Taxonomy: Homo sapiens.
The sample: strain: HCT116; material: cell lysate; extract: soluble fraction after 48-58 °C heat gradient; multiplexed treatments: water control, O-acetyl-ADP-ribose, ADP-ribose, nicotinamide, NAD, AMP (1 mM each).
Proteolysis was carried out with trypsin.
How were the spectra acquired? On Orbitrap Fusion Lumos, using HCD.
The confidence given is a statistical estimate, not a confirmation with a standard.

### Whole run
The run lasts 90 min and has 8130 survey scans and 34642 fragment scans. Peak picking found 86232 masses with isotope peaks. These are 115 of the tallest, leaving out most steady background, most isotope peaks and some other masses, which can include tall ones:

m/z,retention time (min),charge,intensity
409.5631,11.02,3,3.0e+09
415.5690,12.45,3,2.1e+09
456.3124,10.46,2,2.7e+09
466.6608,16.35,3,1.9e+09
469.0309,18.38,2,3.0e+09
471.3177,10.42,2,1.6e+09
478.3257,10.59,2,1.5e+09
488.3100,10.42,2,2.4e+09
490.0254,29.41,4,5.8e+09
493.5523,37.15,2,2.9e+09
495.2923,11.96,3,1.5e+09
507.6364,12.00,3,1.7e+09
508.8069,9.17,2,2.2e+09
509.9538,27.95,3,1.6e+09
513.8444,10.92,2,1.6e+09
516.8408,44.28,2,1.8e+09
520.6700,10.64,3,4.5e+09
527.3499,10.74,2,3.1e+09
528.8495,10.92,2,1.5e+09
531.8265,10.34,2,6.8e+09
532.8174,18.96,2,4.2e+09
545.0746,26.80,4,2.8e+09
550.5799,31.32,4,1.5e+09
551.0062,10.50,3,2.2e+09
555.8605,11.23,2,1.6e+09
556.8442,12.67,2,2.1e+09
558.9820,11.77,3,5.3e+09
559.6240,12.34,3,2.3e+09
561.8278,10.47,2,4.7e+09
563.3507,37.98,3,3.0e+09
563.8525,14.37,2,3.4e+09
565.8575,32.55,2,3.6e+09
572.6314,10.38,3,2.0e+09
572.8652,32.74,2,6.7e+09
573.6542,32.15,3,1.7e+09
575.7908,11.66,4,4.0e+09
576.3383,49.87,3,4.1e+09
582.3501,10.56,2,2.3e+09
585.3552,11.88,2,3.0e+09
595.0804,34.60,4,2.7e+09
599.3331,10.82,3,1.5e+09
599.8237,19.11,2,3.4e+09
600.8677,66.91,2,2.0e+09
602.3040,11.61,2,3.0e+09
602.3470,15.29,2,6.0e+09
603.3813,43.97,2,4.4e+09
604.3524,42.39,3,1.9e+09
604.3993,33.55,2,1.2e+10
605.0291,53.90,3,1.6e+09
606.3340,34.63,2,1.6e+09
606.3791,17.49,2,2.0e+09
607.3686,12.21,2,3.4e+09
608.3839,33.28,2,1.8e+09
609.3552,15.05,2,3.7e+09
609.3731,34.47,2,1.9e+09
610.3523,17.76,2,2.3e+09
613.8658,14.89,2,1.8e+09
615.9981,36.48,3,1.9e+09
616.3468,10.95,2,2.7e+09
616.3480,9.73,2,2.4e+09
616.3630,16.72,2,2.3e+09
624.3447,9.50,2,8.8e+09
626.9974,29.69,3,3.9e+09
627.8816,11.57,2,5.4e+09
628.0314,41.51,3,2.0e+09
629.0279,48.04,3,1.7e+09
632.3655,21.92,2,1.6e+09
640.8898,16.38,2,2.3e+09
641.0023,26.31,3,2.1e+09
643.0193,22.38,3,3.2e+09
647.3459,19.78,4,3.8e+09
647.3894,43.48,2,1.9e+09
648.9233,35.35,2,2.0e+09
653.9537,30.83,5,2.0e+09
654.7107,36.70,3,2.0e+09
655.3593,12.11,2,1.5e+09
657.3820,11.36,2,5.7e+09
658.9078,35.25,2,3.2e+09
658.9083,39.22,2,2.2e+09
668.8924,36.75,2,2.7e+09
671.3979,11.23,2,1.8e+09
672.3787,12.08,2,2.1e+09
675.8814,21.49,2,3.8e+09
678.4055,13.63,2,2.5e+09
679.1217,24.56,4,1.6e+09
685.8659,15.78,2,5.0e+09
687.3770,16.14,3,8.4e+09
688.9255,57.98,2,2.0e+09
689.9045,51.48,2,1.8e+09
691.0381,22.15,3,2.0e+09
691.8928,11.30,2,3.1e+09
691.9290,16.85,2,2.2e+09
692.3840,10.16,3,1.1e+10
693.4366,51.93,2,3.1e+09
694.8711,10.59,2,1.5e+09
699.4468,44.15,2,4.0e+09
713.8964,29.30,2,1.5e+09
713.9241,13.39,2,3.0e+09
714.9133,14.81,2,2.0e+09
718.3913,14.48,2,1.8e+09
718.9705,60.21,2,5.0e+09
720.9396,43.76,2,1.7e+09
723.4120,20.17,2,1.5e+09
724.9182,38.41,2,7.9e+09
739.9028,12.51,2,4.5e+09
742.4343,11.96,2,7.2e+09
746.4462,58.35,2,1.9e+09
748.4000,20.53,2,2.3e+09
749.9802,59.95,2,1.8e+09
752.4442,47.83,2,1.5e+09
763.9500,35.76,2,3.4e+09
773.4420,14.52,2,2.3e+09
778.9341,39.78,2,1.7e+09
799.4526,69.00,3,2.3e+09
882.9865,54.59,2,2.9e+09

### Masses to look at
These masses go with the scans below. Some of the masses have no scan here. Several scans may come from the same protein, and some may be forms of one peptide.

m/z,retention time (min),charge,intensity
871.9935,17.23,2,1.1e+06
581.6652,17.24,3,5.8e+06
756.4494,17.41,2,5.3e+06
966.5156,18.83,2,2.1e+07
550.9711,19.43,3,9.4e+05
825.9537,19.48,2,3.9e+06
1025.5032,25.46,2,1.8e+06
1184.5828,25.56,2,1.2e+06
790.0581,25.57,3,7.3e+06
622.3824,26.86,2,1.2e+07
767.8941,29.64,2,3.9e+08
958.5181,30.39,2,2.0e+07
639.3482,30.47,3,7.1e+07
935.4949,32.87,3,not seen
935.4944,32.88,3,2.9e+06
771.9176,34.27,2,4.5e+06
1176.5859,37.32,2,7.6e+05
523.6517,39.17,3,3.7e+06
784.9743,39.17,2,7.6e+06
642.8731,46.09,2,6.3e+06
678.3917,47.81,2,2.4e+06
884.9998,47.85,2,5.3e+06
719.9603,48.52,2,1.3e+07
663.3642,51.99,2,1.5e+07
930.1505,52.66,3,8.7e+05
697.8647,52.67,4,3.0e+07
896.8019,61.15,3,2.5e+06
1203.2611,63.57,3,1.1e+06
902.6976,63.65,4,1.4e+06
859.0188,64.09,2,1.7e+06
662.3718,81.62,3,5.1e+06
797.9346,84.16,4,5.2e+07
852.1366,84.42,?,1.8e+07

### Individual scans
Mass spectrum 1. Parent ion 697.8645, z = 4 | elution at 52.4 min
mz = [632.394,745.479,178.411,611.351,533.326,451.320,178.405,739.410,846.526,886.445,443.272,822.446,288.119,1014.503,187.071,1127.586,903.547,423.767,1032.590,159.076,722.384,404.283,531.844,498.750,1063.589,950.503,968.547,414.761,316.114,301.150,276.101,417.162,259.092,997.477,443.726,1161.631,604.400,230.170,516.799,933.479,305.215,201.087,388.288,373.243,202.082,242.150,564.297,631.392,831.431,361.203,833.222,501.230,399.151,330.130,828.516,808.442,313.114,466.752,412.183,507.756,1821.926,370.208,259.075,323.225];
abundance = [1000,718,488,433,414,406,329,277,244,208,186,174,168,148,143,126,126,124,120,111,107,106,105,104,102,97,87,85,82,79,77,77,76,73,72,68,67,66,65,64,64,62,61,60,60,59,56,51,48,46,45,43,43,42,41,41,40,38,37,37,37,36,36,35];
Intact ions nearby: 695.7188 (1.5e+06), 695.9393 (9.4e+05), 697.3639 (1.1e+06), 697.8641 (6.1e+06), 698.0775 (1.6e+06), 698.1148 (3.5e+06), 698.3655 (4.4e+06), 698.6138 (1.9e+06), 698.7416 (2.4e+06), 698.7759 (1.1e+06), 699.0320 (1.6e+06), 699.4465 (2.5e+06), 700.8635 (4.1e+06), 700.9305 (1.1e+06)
Peptide call: [+304.2071]-VEVITGEEAESNVLQM[+15.9949]QC[+57.0215]K[+304.2071]
Reliability: 99%
Peaks accounted for:
int TG	159.076
int GE	187.071
int EA	201.087
int SN	202.082
int LQ	242.150
int EE	259.092
int QM[+15.9949]	276.101
int TGE	288.119
int SNV	301.150
tag ion	305.215
int GEE	316.114
int EEA	330.130
y3++	370.208
b1+	404.283
int TGEE	417.162
y4++	443.726
y1+	451.320
y5++	507.756
b2+	533.326
y6++	564.297
a3+	604.400
y2+	611.351
b3+	632.394
y3-NH3+	722.384
y3+	739.410
b4+	745.479
y4-CH4SO+	822.446
b5-H2O+	828.516
b5+	846.526
y4+	886.445
b6+	903.547
y5-CH4SO+	950.503
y5-NH3+	997.477
y5+	1014.503
b7+	1032.590
y6-CH4SO+	1063.589
y6+	1127.586
b8+	1161.631

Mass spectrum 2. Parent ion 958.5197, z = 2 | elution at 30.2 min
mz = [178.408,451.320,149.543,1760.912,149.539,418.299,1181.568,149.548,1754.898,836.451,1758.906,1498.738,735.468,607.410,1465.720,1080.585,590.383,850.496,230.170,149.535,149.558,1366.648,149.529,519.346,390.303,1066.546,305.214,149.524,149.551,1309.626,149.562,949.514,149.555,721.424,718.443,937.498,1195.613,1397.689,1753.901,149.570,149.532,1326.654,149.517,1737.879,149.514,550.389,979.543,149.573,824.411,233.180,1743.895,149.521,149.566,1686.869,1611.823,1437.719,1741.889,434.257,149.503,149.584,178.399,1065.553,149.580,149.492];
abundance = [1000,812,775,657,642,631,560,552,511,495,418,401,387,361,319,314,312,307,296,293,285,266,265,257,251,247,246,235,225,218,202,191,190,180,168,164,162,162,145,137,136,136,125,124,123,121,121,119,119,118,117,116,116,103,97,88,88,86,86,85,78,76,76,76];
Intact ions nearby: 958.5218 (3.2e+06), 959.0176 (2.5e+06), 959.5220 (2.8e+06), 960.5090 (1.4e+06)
Peptide call: [+304.2071]-ITAMDTEDQGVK[+304.2071]
Reliability: 99%
Peaks accounted for:
tag ion	305.214
a1+	390.303
b1+	418.299
y1+	451.320
b2+	519.346
y2+	550.389
b3+	590.383
y3+	607.410
y4-NH3+	718.443
b4+	721.424
y4+	735.468
b5+	836.451
y5+	850.496
b6+	937.498
precursor-H2O++	949.514
y6+	979.543
b7+	1066.546
y7+	1080.585
b8+	1181.568
y8+	1195.613
b9+	1309.626
y9+	1326.654
b10+	1366.648
y10+	1397.689
a11+	1437.719
b11+	1465.720
y11+	1498.738

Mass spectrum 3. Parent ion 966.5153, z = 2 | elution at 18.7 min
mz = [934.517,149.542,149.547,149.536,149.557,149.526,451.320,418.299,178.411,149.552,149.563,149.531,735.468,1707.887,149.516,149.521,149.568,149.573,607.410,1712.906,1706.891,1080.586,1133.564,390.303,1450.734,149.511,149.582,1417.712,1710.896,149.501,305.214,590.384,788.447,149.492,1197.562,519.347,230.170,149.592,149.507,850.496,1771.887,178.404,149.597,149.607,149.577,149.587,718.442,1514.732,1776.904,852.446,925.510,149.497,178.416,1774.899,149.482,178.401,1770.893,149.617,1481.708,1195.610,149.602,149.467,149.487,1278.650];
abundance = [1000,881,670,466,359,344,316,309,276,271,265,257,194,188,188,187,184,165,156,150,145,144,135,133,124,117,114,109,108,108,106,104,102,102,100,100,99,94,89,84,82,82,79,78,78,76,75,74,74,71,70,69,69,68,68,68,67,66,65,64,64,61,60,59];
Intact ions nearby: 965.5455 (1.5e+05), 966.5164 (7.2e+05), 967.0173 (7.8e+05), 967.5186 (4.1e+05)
Against scan 2, the neutral mass is about 15.99 Da heavier. Shared peaks include scan 2's b2+, b3+, y1+, y3+, y4+, y5+, y7+ and y8+. Shifted by that mass: that scan's b5+ to 852.446, b8+ to 1197.562, b11+ to 1481.708, y11+ to 1514.732.
Peptide call: [+304.2071]-ITAM[+15.9949]DTEDQGVK[+304.2071]
Reliability: 99%
Peaks accounted for:
tag ion	305.214
a1+	390.303
b1+	418.299
y1+	451.320
b2+	519.347
b3+	590.384
y3+	607.410
y4-NH3+	718.442
y4+	735.468
b5-CH4SO+	788.447
y5+	850.496
b5+	852.446
precursor-CH4SO++	934.517
y7+	1080.586
b8-CH4SO+	1133.564
y8+	1195.610
b8+	1197.562
y9-CH4SO+	1278.650
b11-CH4SO+	1417.712
y11-CH4SO+	1450.734
b11+	1481.708
y11+	1514.732

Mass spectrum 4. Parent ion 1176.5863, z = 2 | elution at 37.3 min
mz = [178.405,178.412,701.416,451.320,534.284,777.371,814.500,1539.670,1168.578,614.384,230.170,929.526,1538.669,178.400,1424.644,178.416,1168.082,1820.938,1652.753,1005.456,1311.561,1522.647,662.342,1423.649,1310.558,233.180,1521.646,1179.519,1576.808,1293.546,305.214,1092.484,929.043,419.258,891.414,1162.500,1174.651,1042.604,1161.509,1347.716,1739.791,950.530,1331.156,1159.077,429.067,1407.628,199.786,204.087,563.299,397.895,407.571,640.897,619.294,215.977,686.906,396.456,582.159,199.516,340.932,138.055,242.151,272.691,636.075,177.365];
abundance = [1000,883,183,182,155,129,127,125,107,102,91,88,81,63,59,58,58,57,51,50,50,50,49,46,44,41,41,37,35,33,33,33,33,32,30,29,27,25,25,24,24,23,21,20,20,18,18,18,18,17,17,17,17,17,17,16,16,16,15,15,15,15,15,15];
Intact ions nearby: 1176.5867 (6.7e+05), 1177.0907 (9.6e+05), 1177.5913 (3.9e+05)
Peptide call: [+304.2071]-NDQDNNSSMIDISYK[+304.2071]
Reliability: 99%
Peaks accounted for:
tag ion	305.214
b1+	419.258
y1+	451.320
b2+	534.284
y2+	614.384
b3+	662.342
y3+	701.416
b4+	777.371
y4+	814.500
b5+	891.414
y5+	929.526
b6+	1005.456
y6+	1042.604
b7+	1092.484
b8-H2O+	1161.509
b8-NH3+	1162.500
precursor-NH3++	1168.082
precursor-NH3++ 13C	1168.578
b8+	1179.519
b9-NH3+	1293.546
b9+	1310.558
b9+ 13C	1311.561
y9+	1347.716
b10+	1423.649
b10+ 13C	1424.644
b11-NH3+	1521.646
b11-NH3+ 13C	1522.647
b11+	1538.669
b11+ 13C	1539.670

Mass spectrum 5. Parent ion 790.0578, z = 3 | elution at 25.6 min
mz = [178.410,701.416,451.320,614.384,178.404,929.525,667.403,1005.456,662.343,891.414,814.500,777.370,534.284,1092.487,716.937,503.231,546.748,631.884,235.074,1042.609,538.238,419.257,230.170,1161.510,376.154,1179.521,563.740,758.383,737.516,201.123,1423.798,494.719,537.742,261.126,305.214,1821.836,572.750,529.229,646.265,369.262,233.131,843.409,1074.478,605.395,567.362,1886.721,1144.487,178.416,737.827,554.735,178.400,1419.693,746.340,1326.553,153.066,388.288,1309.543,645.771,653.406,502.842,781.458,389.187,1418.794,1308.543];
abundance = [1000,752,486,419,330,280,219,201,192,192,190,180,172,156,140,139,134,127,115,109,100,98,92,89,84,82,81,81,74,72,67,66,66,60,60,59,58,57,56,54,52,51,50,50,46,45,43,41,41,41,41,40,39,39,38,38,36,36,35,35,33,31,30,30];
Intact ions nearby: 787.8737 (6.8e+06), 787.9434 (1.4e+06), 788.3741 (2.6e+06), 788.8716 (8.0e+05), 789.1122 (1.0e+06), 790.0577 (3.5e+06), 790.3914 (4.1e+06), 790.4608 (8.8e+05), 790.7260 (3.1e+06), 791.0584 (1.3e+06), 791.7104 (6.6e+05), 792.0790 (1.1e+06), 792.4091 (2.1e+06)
Relative to scan 4, the neutral mass is about 15.99 Da heavier. Shared peaks include that scan's b7+, b8+, y1+, y2+, y3+, y4+, y5+ and y6+. Shifted by that mass: scan 4's b9+ to 1326.553.
Peptide call: [+304.2071]-NDQDNNSSM[+15.9949]IDISYK[+304.2071]
Reliability: 99%
Peaks accounted for:
int IS	201.123
int M[+15.9949]I-CO	233.131
int SM[+15.9949]	235.074
int M[+15.9949]I	261.126
tag ion	305.214
int M[+15.9949]ID	376.154
b1+	419.257
y1+	451.320
b2+	534.284
y2+	614.384
b3+	662.343
y3+	701.416
b4+	777.370
y4+	814.500
b5+	891.414
y5+	929.525
b6+	1005.456
y6+	1042.609
b7-H2O+	1074.478
b7+	1092.487
b8-H2O+	1161.510
b8+	1179.521
b9-H2O+	1308.543
b9-H2O+ 13C	1309.543
b9+	1326.553

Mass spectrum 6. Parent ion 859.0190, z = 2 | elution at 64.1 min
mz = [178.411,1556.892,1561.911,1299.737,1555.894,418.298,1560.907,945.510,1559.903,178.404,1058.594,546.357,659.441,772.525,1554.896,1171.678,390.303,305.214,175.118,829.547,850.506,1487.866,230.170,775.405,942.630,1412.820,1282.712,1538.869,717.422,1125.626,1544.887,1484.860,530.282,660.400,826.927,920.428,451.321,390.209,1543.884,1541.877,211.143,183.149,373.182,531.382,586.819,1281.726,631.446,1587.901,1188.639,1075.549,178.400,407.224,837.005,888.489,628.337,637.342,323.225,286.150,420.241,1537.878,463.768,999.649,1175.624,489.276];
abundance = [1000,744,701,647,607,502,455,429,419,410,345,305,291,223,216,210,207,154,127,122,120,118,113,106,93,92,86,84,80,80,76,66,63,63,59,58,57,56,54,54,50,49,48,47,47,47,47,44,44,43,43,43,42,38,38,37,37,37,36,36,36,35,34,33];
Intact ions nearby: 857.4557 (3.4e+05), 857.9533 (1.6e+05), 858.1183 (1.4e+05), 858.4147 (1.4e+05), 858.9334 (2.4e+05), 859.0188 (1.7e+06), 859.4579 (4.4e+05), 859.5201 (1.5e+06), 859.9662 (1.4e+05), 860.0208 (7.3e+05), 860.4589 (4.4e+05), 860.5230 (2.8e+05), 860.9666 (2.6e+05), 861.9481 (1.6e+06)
Peptide call: [+304.2071]-IQIIGLGTQVSQR
Reliability: 99%
Peaks accounted for:
y1+	175.118
y2-NH3+	286.150
tag ion	305.214
y3-NH3+	373.182
y3+	390.209
a1+	390.303
b1+	418.298
y4+	489.276
b2+	546.357
a3+	631.446
b3+	659.441
b4+	772.525
y7+	775.405
b5+	829.547
precursor-NH3++	850.506
y8+	888.489
b6+	942.630
y9+	945.510
b7+	999.649
y10+	1058.594
y11+	1171.678
y12-H2O+	1281.726
y12-NH3+	1282.712
y12+	1299.737

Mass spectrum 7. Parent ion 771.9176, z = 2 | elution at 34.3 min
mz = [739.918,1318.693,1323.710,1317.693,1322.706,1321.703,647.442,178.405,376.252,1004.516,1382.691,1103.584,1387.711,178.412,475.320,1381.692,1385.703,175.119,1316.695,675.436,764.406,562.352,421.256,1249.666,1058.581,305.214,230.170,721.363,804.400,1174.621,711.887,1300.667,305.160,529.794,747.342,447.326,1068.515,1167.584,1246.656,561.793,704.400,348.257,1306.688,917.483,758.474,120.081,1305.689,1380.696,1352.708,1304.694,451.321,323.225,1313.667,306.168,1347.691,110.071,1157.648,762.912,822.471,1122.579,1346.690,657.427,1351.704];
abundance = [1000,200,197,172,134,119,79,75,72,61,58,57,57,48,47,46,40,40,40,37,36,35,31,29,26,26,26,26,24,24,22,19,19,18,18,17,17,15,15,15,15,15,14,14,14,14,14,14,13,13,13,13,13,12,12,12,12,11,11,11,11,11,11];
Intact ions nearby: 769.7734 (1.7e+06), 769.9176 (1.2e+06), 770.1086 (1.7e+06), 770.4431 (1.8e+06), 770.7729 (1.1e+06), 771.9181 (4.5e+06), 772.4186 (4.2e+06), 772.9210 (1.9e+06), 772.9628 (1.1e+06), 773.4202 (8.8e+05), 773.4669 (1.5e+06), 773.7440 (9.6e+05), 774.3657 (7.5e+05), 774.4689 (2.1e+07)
Peptide call: [+304.2071]-AVSIM[+15.9949]GNEVFR
Reliability: 90%
Peaks accounted for:
immonium F	120.081
y1+	175.119
y2-NH3+	305.160
tag ion	305.214
a1+	348.257
b1+	376.252
y3+	421.256
a2+	447.326
b2+	475.320
b3+	562.352
a4+	647.442
b4-H2O+	657.427
b4+	675.436
y6+	721.363
precursor-CH4SO++	739.918
b5-CH4SO+	758.474
precursor-H2O++	762.912
y7-CH4SO+	804.400
b5+	822.471
y8-CH4SO+	917.483
y9-CH4SO+	1004.516
b8-CH4SO+	1058.581
y9+	1068.515
y10-CH4SO+	1103.584
b8+	1122.579
b9-CH4SO+	1157.648
y10+	1167.584

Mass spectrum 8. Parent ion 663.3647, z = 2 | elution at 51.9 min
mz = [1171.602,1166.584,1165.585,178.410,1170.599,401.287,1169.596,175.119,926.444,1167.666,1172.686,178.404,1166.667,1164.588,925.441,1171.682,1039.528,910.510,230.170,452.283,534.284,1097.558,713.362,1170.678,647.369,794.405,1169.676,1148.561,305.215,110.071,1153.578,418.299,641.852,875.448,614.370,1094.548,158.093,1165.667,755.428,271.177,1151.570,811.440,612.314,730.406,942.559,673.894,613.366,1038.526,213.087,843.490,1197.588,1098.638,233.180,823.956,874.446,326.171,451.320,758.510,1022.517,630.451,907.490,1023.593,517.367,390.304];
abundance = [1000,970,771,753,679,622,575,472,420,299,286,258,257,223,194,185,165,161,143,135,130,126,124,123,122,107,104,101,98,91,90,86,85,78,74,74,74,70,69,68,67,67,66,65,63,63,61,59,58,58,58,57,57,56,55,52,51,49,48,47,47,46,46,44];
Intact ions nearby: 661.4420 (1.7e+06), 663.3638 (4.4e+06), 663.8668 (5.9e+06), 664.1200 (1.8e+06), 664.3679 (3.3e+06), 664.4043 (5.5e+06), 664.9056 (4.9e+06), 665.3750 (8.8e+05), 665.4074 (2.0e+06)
Peptide call: [+304.2071]-FC[+57.0215]TPDLLR
Reliability: 99%
Peaks accounted for:
y1-NH3+	158.093
y1+	175.119
y2-NH3+	271.177
tag ion	305.215
y3+	401.287
b1+	452.283
b2+	612.314
y5+	613.366
b3+	713.362
y7+	874.446
b5+	925.441
b6+	1038.526

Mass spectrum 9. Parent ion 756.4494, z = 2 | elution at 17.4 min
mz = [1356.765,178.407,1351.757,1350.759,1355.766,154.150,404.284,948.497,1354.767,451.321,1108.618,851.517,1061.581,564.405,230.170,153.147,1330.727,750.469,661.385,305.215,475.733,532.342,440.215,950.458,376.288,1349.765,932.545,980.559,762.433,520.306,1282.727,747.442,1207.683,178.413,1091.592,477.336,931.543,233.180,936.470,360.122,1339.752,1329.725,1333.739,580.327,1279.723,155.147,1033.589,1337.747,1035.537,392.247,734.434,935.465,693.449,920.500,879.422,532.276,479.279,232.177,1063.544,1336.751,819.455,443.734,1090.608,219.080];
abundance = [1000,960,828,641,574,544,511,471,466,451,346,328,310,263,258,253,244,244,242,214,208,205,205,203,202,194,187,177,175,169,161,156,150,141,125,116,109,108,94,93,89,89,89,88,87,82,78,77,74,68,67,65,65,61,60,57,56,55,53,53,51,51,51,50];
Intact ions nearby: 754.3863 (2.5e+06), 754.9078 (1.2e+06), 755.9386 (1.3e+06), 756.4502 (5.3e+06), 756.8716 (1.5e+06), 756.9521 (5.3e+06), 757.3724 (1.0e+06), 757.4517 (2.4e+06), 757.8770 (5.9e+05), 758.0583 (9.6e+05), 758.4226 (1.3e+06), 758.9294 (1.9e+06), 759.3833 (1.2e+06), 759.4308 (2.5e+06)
Peptide call: [+304.2071]-VQETGEIK[+304.2071]
Reliability: 99%
Peaks accounted for:
tag ion	305.215
a1+	376.288
b1+	404.284
y1+	451.321
b2+	532.342
y2+	564.405
b3+	661.385
y3+	693.449
a4+	734.434
precursor-H2O++	747.442
y4+	750.469
b4+	762.433
b5+	819.455
y5+	851.517
a6+	920.500
b6+	948.497
y6+	980.559
a7+	1033.589
b7+	1061.581
y7-H2O+	1090.608
y7-NH3+	1091.592
y7+	1108.618

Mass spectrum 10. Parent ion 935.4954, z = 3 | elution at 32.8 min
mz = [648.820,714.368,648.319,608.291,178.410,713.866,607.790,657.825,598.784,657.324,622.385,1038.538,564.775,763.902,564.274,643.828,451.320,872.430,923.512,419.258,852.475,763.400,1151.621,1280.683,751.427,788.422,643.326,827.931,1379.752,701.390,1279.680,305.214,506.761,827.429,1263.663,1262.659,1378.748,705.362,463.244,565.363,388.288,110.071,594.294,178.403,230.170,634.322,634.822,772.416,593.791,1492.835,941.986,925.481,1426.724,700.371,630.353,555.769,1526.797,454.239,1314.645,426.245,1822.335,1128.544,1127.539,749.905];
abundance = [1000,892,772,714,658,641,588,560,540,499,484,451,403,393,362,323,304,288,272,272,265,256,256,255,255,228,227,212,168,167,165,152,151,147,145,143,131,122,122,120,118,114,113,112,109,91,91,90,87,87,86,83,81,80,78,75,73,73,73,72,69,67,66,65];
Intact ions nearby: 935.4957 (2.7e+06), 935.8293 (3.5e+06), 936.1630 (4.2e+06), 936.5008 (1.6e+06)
Peptide call: [+304.2071]-NPNASHSDSVLVQIDATEGNK[+304.2071]
Reliability: 99%
Peaks accounted for:
immonium H	110.071
tag ion	305.214
b1+	419.258
y1+	451.320
b6-H2O++	454.239
b6++	463.244
b7++	506.761
b8++	564.274
b8++ 13C	564.775
y2+	565.363
b9-H2O++	598.784
b9++	607.790
b9++ 13C	608.291
y3+	622.385
b3+	630.353
b10-H2O++	648.319
b10-H2O++ 13C	648.820
b10++	657.324
b10++ 13C	657.825
b4+	701.390
b11++	713.866
b11++ 13C	714.368
y4+	751.427
b12++	763.400
b12++ 13C	763.902
b5+	788.422
b13++	827.429
b13++ 13C	827.931
y5+	852.475
y6+	923.512
b6+	925.481
y7+	1038.538
b8+	1127.539
b8+ 13C	1128.544
y8+	1151.621
y9-NH3+	1262.659
y9-NH3+ 13C	1263.663
y9+	1279.680
y9+ 13C	1280.683
y10+	1378.748
y10+ 13C	1379.752
b11+	1426.724

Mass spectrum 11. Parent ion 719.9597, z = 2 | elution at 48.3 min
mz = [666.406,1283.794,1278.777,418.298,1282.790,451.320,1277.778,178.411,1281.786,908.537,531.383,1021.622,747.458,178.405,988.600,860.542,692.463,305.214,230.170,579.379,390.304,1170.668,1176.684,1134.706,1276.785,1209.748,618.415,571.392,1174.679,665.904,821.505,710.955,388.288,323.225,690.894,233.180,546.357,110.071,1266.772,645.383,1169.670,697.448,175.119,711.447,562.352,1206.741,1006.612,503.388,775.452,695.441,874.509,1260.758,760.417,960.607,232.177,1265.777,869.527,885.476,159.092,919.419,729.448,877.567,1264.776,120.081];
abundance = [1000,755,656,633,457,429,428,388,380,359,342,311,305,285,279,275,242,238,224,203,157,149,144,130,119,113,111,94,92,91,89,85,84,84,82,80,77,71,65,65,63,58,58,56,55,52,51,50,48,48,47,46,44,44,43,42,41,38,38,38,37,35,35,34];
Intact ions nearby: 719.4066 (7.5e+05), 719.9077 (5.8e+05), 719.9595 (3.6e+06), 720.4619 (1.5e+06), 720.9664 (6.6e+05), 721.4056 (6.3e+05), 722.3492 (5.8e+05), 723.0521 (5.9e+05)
Peptide call: [+304.2071]-LISELQK[+304.2071]
Reliability: 98%
Peaks accounted for:
tag ion	305.214
a1+	390.304
b1+	418.298
y1+	451.320
a2+	503.388
b2+	531.383
y2-NH3+	562.352
y2+	579.379
b3+	618.415
y3+	692.463
precursor-H2O++	710.955
precursor-NH3++	711.447
b4-H2O+	729.448
b4+	747.458
y4+	821.505
b5+	860.542
y5+	908.537
a6+	960.607
b6+	988.600
y6+	1021.622

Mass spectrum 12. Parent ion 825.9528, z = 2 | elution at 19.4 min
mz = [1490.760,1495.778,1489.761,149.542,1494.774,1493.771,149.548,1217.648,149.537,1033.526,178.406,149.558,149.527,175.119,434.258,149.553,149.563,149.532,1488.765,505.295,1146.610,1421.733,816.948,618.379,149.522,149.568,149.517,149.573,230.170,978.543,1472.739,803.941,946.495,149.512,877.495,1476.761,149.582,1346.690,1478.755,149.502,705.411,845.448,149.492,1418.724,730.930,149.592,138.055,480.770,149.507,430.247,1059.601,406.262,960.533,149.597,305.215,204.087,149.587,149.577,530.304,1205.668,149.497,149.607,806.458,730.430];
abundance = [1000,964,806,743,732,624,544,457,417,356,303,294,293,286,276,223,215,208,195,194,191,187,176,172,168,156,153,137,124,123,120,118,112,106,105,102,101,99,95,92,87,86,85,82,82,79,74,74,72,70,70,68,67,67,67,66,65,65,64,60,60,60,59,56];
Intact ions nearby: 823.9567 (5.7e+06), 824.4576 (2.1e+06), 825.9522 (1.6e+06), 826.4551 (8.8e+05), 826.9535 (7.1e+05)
Peptide call: [+304.2071]-EALSTATVQAAER
Reliability: 99%
Peaks accounted for:
y1+	175.119
tag ion	305.215
a1+	406.262
b1+	434.258
b2+	505.295
b3+	618.379
b4+	705.411
b5+	806.458
precursor-H2O++	816.948
y8+	845.448
b6+	877.495
y9+	946.495
b7-H2O+	960.533
b7+	978.543
y10+	1033.526
b8-H2O+	1059.601
y11+	1146.610
b9+	1205.668
y12+	1217.648

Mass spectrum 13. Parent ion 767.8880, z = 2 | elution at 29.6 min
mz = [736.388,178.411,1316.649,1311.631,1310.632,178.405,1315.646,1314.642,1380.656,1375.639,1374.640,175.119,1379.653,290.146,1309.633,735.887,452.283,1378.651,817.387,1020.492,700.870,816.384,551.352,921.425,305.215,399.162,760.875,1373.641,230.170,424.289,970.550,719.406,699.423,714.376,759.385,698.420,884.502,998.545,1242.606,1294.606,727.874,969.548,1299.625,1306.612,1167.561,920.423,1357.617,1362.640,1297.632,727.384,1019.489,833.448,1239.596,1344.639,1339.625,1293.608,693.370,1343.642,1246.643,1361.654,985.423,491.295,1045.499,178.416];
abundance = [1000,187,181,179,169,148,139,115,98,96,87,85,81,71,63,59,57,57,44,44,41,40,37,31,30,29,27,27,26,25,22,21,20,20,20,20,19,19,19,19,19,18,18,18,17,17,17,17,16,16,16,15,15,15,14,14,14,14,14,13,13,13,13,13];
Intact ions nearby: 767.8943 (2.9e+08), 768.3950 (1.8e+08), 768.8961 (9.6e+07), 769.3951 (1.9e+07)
Peptide call: [+304.2071]-FVFGQNM[+15.9949]SER
Reliability: 60%
Lower-ranked matches: [+304.2071]-WIDNPTVDDR (prob. 5%)
Different peptides fit this precursor.
Peaks accounted for (best match):
y1+	175.119
tag ion	305.215
a1+	424.289
b1+	452.283
b2+	551.352
b3+	698.420
precursor-CH4SO++	735.887
precursor-NH3++	759.385
y8-CH4SO+	920.423
y9-CH4SO+	1019.489
b9-NH3+	1343.642
b9-NH3+ 13C	1344.639

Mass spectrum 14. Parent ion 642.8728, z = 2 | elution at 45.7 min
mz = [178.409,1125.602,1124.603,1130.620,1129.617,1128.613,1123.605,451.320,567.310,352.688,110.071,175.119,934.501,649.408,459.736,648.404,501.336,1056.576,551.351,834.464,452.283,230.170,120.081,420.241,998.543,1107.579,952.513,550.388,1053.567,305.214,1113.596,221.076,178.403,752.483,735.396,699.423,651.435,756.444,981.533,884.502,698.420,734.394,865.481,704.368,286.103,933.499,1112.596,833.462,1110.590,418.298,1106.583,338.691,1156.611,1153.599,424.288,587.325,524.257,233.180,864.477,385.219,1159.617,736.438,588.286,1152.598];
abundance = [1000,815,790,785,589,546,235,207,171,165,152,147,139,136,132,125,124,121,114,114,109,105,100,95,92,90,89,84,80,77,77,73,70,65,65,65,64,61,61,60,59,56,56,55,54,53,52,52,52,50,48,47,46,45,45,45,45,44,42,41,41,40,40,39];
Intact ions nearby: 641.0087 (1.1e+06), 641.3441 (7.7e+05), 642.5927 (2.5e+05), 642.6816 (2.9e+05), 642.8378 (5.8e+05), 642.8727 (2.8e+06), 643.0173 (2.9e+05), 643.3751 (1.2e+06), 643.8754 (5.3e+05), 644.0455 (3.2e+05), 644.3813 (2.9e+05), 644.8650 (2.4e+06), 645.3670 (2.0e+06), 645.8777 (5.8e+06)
Peptide call: [+304.2071]-FVFGQNLR
Reliability: 55%
Peaks accounted for:
immonium F	120.081
y1+	175.119
tag ion	305.214
y3-NH3+	385.219
a1+	424.288
b1+	452.283
b2+	551.351
y5+	587.325
b3+	698.420
y6+	734.394
y7+	833.462
b5-H2O+	865.481

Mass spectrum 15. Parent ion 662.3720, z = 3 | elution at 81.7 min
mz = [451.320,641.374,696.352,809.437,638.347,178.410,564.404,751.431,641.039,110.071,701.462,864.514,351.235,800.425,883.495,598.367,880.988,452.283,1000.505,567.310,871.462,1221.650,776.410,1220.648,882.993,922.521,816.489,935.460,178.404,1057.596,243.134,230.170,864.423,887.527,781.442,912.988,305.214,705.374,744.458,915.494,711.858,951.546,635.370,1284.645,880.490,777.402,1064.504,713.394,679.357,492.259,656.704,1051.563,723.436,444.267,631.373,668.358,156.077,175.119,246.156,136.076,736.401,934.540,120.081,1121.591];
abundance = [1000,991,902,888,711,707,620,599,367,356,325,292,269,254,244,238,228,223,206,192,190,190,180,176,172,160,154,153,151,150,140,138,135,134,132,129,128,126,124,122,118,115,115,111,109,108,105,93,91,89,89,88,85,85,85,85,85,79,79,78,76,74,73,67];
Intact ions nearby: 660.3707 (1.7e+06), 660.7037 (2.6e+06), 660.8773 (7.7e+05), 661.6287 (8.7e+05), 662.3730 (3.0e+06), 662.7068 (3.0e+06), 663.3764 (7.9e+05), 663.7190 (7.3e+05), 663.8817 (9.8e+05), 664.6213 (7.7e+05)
Peptide call: [+304.2071]-FADILSM[+15.9949]ADHLK[+304.2071]
Reliability: 98%
Peaks accounted for:
immonium H	110.071
immonium F	120.081
tag ion	305.214
y3++	351.235
y5++	444.267
y1+	451.320
b1+	452.283
y2+	564.404
b3+	638.347
precursor-CH4SO+++	641.039
y3+	701.462
a4+	723.436
b4+	751.431
y4+	816.489
b5+	864.514
y5+	887.527
b6+	951.546
y7-CH4SO+	1057.596
y7+	1121.591
b9-CH4SO+	1220.648
b9-CH4SO+ 13C	1221.650
b9+	1284.645

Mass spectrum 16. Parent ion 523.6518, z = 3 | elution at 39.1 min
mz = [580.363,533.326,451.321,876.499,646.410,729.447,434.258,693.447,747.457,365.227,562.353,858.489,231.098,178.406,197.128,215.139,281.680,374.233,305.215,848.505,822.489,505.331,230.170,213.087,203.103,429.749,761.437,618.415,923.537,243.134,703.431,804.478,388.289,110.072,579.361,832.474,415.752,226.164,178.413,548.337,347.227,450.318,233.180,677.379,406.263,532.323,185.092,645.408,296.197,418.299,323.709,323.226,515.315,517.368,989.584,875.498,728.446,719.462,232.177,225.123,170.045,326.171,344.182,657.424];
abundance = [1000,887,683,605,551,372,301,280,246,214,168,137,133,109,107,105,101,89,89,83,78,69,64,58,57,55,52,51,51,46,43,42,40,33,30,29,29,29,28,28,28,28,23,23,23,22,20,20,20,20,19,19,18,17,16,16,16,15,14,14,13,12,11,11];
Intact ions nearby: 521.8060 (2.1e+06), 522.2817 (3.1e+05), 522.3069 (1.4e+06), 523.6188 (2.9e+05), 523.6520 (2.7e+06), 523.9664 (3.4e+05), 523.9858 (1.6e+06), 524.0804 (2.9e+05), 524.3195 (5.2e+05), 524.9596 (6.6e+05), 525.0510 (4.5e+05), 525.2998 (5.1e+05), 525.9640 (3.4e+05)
Peptide call: [+304.2071]-EVITEIEK[+304.2071]
Reliability: 90%
Lower-ranked matches: [+304.2071]-EVLTELEK[+304.2071] (prob. 10%)
The sequence fits with Ile and with Leu.
Peaks accounted for (best match):
int IT-H2O	197.128
int TE-CO	203.103
int TE-H2O	213.087
int IT	215.139
int EI-H2O	225.123
y1++	226.164
int TE	231.098
int EI	243.134
y2-H2O++	281.680
tag ion	305.215
int ITE-H2O	326.171
int ITE	344.182
y3++	347.227
a1+	406.263
b1+	434.258
y1+	451.321
a2+	505.331
b2-H2O+	515.315
b2+	533.326
y2-H2O+	562.353
y2+	580.363
a3+	618.415
b3+	646.410
y3+	693.447
a4+	719.462
b4-H2O+	729.447
b4+	747.457
y4-H2O+	804.478
y4+	822.489
a5+	848.505
b5-H2O+	858.489
b5+	876.499
y5+	923.537
b6+	989.584

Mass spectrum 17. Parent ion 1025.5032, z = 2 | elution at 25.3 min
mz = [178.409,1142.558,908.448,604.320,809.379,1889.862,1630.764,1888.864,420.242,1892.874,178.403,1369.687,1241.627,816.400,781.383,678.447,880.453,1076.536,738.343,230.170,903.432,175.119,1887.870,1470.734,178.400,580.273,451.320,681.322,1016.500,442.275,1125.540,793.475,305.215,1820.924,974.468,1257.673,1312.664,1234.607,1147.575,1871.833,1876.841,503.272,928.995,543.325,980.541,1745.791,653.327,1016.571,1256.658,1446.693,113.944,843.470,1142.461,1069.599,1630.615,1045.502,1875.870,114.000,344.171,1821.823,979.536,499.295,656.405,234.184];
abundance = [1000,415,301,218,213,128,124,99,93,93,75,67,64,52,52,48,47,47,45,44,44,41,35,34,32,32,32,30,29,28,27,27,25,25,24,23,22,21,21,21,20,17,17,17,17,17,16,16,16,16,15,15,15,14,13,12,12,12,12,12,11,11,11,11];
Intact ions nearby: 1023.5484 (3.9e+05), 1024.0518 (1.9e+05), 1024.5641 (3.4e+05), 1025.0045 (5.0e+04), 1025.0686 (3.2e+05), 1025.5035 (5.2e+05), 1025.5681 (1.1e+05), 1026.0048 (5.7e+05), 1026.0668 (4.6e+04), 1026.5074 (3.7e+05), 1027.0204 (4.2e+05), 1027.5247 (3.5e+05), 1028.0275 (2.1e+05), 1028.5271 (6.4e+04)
Peptide call: [+304.2071]-DC[+57.0215]TGAVPAASPDTAAWR
Reliability: 99%
Peaks accounted for:
y1+	175.119
tag ion	305.215
y2-NH3+	344.171
b1+	420.242
y4+	503.272
b2+	580.273
y5+	604.320
a3+	653.327
b3+	681.322
b4+	738.343
a5+	781.383
b5+	809.379
y7+	816.400
a6+	880.453
y8+	903.432
b6+	908.448
y9+	974.468
precursor-H2O++	1016.500
y10+	1045.502
b8+	1076.536
y11-NH3+	1125.540
y11+	1142.558
b9+	1147.575
b10+	1234.607
y12+	1241.627
y13+	1312.664
y14+	1369.687
b12+	1446.693
y15+	1470.734
y16+	1630.764
b16+	1875.870

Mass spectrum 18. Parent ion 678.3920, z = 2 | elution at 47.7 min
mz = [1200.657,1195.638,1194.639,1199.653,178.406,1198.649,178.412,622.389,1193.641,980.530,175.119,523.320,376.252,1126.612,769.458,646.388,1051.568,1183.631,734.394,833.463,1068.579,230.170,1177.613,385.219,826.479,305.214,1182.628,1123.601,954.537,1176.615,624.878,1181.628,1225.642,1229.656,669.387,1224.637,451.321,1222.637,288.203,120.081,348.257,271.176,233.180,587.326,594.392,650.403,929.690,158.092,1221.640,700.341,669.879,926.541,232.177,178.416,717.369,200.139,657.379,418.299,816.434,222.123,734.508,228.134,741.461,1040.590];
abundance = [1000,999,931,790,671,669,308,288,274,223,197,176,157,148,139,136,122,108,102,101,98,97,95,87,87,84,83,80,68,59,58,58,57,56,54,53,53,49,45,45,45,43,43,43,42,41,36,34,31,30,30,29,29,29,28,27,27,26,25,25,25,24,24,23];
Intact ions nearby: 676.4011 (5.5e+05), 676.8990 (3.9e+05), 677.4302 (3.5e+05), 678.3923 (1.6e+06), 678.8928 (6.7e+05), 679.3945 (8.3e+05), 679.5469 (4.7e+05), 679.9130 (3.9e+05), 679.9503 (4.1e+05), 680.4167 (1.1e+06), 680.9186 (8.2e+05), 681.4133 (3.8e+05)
Peptide call: [+304.2071]-AFVFGQNLR
Reliability: 99%
Peaks accounted for:
immonium F	120.081
y1-NH3+	158.092
y1+	175.119
y2-NH3+	271.176
y2+	288.203
tag ion	305.214
a1+	348.257
b1+	376.252
y3-NH3+	385.219
b2+	523.320
y5+	587.326
a3+	594.392
b3+	622.389
precursor-H2O++	669.387
precursor-NH3++	669.879
y6-NH3+	717.369
y6+	734.394
a4+	741.461
b4+	769.458
y7-NH3+	816.434
b5+	826.479
y7+	833.463
a6+	926.541
b6+	954.537
y8+	980.530
a7+	1040.590
b7+	1068.579

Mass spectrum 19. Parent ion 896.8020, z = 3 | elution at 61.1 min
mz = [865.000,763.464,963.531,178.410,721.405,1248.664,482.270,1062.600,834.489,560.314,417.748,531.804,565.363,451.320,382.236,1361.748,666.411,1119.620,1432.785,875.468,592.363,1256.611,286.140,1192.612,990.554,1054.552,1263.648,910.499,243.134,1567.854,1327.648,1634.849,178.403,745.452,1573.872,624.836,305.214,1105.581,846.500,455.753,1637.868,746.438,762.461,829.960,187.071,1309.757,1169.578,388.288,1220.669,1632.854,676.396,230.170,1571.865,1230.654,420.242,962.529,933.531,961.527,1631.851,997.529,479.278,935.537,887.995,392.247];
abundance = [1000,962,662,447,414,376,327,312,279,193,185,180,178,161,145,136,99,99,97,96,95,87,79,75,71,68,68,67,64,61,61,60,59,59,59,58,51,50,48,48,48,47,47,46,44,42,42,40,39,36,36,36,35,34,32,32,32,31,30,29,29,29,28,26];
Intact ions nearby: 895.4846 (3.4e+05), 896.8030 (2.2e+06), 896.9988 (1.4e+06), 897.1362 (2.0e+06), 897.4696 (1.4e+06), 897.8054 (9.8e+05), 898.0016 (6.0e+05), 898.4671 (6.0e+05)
Peptide call: [+304.2071]-SSLELEVGEIASDGSM[+15.9949]PTNK[+304.2071]
Reliability: 99%
Peaks accounted for:
int GE	187.071
int LE	243.134
int EVG	286.140
tag ion	305.214
y4++	382.236
b1+	392.247
y1+	451.320
y5++	455.753
b2+	479.278
y2+	565.363
b3+	592.363
y3+	666.411
b4+	721.405
y4-H2O+	745.452
y4-NH3+	746.438
y4+	763.464
b5+	834.489
y5-CH4SO+	846.500
precursor-CH4SO+++	875.468
y5+	910.499
y6-CH4SO+	933.531
a6+	935.537
b6+	963.531
y7-CH4SO+	990.554
y6+	997.529
y7+	1054.552
b7+	1062.600
y8-CH4SO+	1105.581
b8+	1119.620
y8+	1169.578
y9-CH4SO+	1192.612
a9+	1220.669
b9-H2O+	1230.654
b9+	1248.664
y9+	1256.611
y10-CH4SO+	1263.648
y10+	1327.648
b10+	1361.748
b11+	1432.785
b13+	1634.849

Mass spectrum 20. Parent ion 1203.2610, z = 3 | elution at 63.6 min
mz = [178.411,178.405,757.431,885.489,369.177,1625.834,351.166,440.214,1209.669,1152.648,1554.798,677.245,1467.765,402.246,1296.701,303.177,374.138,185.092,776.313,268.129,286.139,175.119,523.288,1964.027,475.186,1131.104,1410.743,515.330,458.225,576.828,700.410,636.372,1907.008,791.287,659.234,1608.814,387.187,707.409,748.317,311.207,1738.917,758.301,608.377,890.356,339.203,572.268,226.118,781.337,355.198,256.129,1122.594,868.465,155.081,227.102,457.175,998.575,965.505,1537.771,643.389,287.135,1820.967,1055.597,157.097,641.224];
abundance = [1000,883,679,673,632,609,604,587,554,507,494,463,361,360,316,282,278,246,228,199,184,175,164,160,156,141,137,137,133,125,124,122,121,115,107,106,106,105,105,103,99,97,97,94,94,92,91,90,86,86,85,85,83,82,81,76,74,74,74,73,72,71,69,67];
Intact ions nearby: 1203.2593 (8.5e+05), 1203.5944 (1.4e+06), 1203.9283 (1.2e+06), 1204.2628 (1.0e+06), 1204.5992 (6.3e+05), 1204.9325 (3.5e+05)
Peptide call: [+42.0106]-AATTANPEM[+15.9949]TSDVPSLGPAIASGNSGPGIQGGGAIVQR
Reliability: 99%
Peaks accounted for:
int GP	155.081
a2+	157.097
y1+	175.119
b2+	185.092
int GPA	226.118
int PE	227.102
b3-H2O+	268.129
b3+	286.139
int TAN	287.135
y2+	303.177
int LGPA	339.203
int PSLG	355.198
b4-H2O+	369.177
int PEM[+15.9949]	374.138
b4+	387.187
y3+	402.246
b5-H2O+	440.214
b5+	458.225
int PEM[+15.9949]T	475.186
y4+	515.330
int PSLGPA	523.288
b6+	572.268
y12++	576.828
y6+	643.389
int PEM[+15.9949]TSD	677.245
y7+	700.410
y8+	757.431
b8-NH3+	781.337
y9-NH3+	868.465
y9+	885.489
y10+	998.575
y11+	1055.597
y25-NH3++	1122.594
y25++	1131.104
y12+	1152.648
y13+	1209.669
y14+	1296.701
y15+	1410.743
y16+	1467.765
y17-NH3+	1537.771
y17+	1554.798
y18-NH3+	1608.814
y18+	1625.834
y19+	1738.917
y21+	1907.008
y22+	1964.027

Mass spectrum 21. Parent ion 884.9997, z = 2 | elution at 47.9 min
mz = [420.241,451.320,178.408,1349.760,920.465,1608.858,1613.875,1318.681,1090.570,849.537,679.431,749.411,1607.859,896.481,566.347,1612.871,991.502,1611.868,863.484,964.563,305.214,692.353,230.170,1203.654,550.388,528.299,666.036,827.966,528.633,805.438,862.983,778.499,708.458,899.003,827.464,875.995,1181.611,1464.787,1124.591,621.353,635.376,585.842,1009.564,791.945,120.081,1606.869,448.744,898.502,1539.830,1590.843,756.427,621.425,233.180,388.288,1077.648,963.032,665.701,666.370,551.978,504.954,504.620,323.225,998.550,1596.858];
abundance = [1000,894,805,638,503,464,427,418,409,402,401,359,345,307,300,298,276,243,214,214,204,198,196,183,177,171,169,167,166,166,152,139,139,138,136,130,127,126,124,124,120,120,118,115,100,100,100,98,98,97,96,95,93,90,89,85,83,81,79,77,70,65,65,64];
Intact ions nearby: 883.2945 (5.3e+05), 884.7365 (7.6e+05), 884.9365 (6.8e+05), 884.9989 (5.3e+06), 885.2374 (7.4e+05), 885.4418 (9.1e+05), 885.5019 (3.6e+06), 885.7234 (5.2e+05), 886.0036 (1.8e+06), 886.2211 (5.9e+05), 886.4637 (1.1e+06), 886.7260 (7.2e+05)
Peptide call: [+304.2071]-N[+0.9840]GSQIDAVLDK[+304.2071]
Reliability: 99%
Peaks accounted for:
tag ion	305.214
b1+	420.241
y1+	451.320
y2+	566.347
y3+	679.431
b4+	692.353
y4+	778.499
b5+	805.438
y5+	849.537
precursor-H2O++	875.995
b6+	920.465
y6+	964.563
b7+	991.502
y7+	1077.648
b8+	1090.570
b9+	1203.654
b10+	1318.681
y10+	1349.760

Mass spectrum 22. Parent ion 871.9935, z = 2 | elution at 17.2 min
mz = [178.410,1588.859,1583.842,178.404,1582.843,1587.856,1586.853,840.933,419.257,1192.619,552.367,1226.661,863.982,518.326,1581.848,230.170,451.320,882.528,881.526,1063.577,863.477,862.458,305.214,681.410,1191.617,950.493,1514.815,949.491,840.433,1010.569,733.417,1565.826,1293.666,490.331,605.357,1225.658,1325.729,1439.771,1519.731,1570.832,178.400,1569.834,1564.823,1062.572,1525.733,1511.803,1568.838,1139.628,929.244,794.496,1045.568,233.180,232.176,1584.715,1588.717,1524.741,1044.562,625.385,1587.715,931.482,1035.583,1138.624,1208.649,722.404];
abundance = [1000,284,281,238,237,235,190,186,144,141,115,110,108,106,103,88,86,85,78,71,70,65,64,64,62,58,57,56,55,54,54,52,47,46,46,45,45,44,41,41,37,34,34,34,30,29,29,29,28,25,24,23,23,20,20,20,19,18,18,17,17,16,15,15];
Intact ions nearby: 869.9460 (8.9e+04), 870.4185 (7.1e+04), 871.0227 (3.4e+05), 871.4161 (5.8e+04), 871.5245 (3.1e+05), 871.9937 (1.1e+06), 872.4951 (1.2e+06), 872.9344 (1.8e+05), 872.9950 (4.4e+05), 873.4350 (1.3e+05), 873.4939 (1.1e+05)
Peptide call: [+304.2071]-NVSQESLETK[+304.2071]
Reliability: 99%
Peaks accounted for:
tag ion	305.214
b1+	419.257
y1+	451.320
a2+	490.331
b2+	518.326
y2+	552.367
b3+	605.357
y3+	681.410
b4+	733.417
y4+	794.496
b5+	862.458
precursor-NH3++	863.477
precursor-NH3++ 13C	863.982
y5+	881.526
y5+ 13C	882.528
b6-H2O+	931.482
b6+	949.491
b6+ 13C	950.493
y6+	1010.569
b7-H2O+	1044.562
b7-H2O+ 13C	1045.568
b7+	1062.572
y7+	1138.624
b8+	1191.617
y8+	1225.658

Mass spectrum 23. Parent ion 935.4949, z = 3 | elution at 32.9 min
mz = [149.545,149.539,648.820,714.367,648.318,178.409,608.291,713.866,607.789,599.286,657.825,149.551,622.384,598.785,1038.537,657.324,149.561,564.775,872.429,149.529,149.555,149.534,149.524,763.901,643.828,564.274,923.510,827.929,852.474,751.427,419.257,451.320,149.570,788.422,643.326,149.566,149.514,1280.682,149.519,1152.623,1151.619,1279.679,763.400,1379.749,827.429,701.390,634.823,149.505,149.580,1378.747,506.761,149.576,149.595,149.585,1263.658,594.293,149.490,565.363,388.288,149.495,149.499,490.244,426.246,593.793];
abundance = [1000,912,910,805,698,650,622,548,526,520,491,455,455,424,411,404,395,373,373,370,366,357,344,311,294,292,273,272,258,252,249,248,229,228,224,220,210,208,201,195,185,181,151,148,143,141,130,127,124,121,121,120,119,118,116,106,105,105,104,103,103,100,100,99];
Same precursor as scan 10 and at about the same time. The peaks in common include that scan's y3+, y4+, y5+, y6+, y7+, y8+, y9+ and y10+.
Peptide call: [+304.2071]-NPNASHSDSVLVQIDATEGNK[+304.2071]
Reliability: 99%
Peaks accounted for:
b1+	419.257
y1+	451.320
b7++	506.761
b8++	564.274
b8++ 13C	564.775
y2+	565.363
b9-H2O++	598.785
b9-H2O++ 13C	599.286
b9++	607.789
b9++ 13C	608.291
y3+	622.384
b10-H2O++	648.318
b10-H2O++ 13C	648.820
b10++	657.324
b10++ 13C	657.825
b4+	701.390
b11++	713.866
b11++ 13C	714.367
y4+	751.427
b12++	763.400
b5+	788.422
b13++	827.429
b13++ 13C	827.929
y5+	852.474
y6+	923.510
y7+	1038.537
y8+	1151.619
y8+ 13C	1152.623
y9+	1279.679
y9+ 13C	1280.682
y10+	1378.747
y10+ 13C	1379.749

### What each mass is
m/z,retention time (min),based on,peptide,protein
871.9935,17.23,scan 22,[+304.2071]-NVSQESLETK[+304.2071],RIF1
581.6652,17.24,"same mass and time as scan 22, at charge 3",[+304.2071]-NVSQESLETK[+304.2071],RIF1
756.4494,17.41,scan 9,[+304.2071]-VQETGEIK[+304.2071],VPS13C
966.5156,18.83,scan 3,[+304.2071]-ITAM[+15.9949]DTEDQGVK[+304.2071],RANBP3
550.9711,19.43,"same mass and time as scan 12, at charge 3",[+304.2071]-EALSTATVQAAER,VPS13C
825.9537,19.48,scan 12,[+304.2071]-EALSTATVQAAER,VPS13C
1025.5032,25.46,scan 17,[+304.2071]-DC[+57.0215]TGAVPAASPDTAAWR,RANBP3
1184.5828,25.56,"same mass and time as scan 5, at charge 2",[+304.2071]-NDQDNNSSM[+15.9949]IDISYK[+304.2071],VPS13C
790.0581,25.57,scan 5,[+304.2071]-NDQDNNSSM[+15.9949]IDISYK[+304.2071],VPS13C
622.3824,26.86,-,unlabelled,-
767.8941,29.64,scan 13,[+304.2071]-FVFGQNM[+15.9949]SER (uncertain),"RANBP3, if the peptide is right"
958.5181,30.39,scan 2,[+304.2071]-ITAMDTEDQGVK[+304.2071],RANBP3
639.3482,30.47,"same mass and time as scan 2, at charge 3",[+304.2071]-ITAMDTEDQGVK[+304.2071],RANBP3
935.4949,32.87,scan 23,[+304.2071]-NPNASHSDSVLVQIDATEGNK[+304.2071],VPS13C
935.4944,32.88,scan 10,[+304.2071]-NPNASHSDSVLVQIDATEGNK[+304.2071],VPS13C
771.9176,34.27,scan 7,[+304.2071]-AVSIM[+15.9949]GNEVFR,VPS13C
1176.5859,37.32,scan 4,[+304.2071]-NDQDNNSSMIDISYK[+304.2071],VPS13C
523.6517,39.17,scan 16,[+304.2071]-EVITEIEK[+304.2071],RIF1 (or a close relative)
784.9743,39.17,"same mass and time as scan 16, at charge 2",[+304.2071]-EVITEIEK[+304.2071],RIF1 (or a close relative)
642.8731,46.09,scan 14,[+304.2071]-FVFGQNLR (uncertain),"RANBP3, if the peptide is right"
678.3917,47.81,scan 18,[+304.2071]-AFVFGQNLR,RANBP3
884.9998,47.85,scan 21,[+304.2071]-N[+0.9840]GSQIDAVLDK[+304.2071],VPS13C
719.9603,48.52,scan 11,[+304.2071]-LISELQK[+304.2071],RIF1
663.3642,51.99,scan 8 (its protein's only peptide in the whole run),[+304.2071]-FC[+57.0215]TPDLLR,CFAP418 (rests on one peptide)
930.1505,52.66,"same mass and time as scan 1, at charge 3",[+304.2071]-VEVITGEEAESNVLQM[+15.9949]QC[+57.0215]K[+304.2071],RANBP3
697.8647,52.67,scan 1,[+304.2071]-VEVITGEEAESNVLQM[+15.9949]QC[+57.0215]K[+304.2071],RANBP3
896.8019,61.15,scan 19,[+304.2071]-SSLELEVGEIASDGSM[+15.9949]PTNK[+304.2071],VPS13C
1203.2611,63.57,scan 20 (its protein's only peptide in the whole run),[+42.0106]-AATTANPEM[+15.9949]TSDVPSLGPAIASGNSGPGIQGGGAIVQR,ARNT (rests on one peptide)
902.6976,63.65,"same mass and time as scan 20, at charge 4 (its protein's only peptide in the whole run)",[+42.0106]-AATTANPEM[+15.9949]TSDVPSLGPAIASGNSGPGIQGGGAIVQR,ARNT (rests on one peptide)
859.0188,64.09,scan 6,[+304.2071]-IQIIGLGTQVSQR,VPS13C
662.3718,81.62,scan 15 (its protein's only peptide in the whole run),[+304.2071]-FADILSM[+15.9949]ADHLK[+304.2071],FBXO30 (rests on one peptide)
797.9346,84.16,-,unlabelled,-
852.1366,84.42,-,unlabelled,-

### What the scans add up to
- Scans 1, 2, 3, 17 and 18: 4 peptides of Ran-binding protein 3 (RANBP3, Q9H6Z4). These scans cover residues 202-218, 259-267, 389-407 and 475-486 of its 567 residues. Scans 13 and 14 may belong here too.
- Scans 4, 5, 6, 7, 9, 10, 12, 19, 21 and 23: 8 peptides of Intermembrane lipid transfer protein VPS13C (VPS13C, Q709C8). These scans cover residues 555-567, 1146-1156, 1385-1392, 1727-1739, 2019-2033, 2037-2047, 2517-2537 and 2878-2897 of its 3753 residues.
- Scans 11, 16 and 22: 3 peptides of Telomere-associated protein RIF1 (RIF1, Q5UIP0). These scans cover residues 44-51, 233-239 and 1871-1880 of its 2472 residues. 1 of the peptides could also come from a close relative.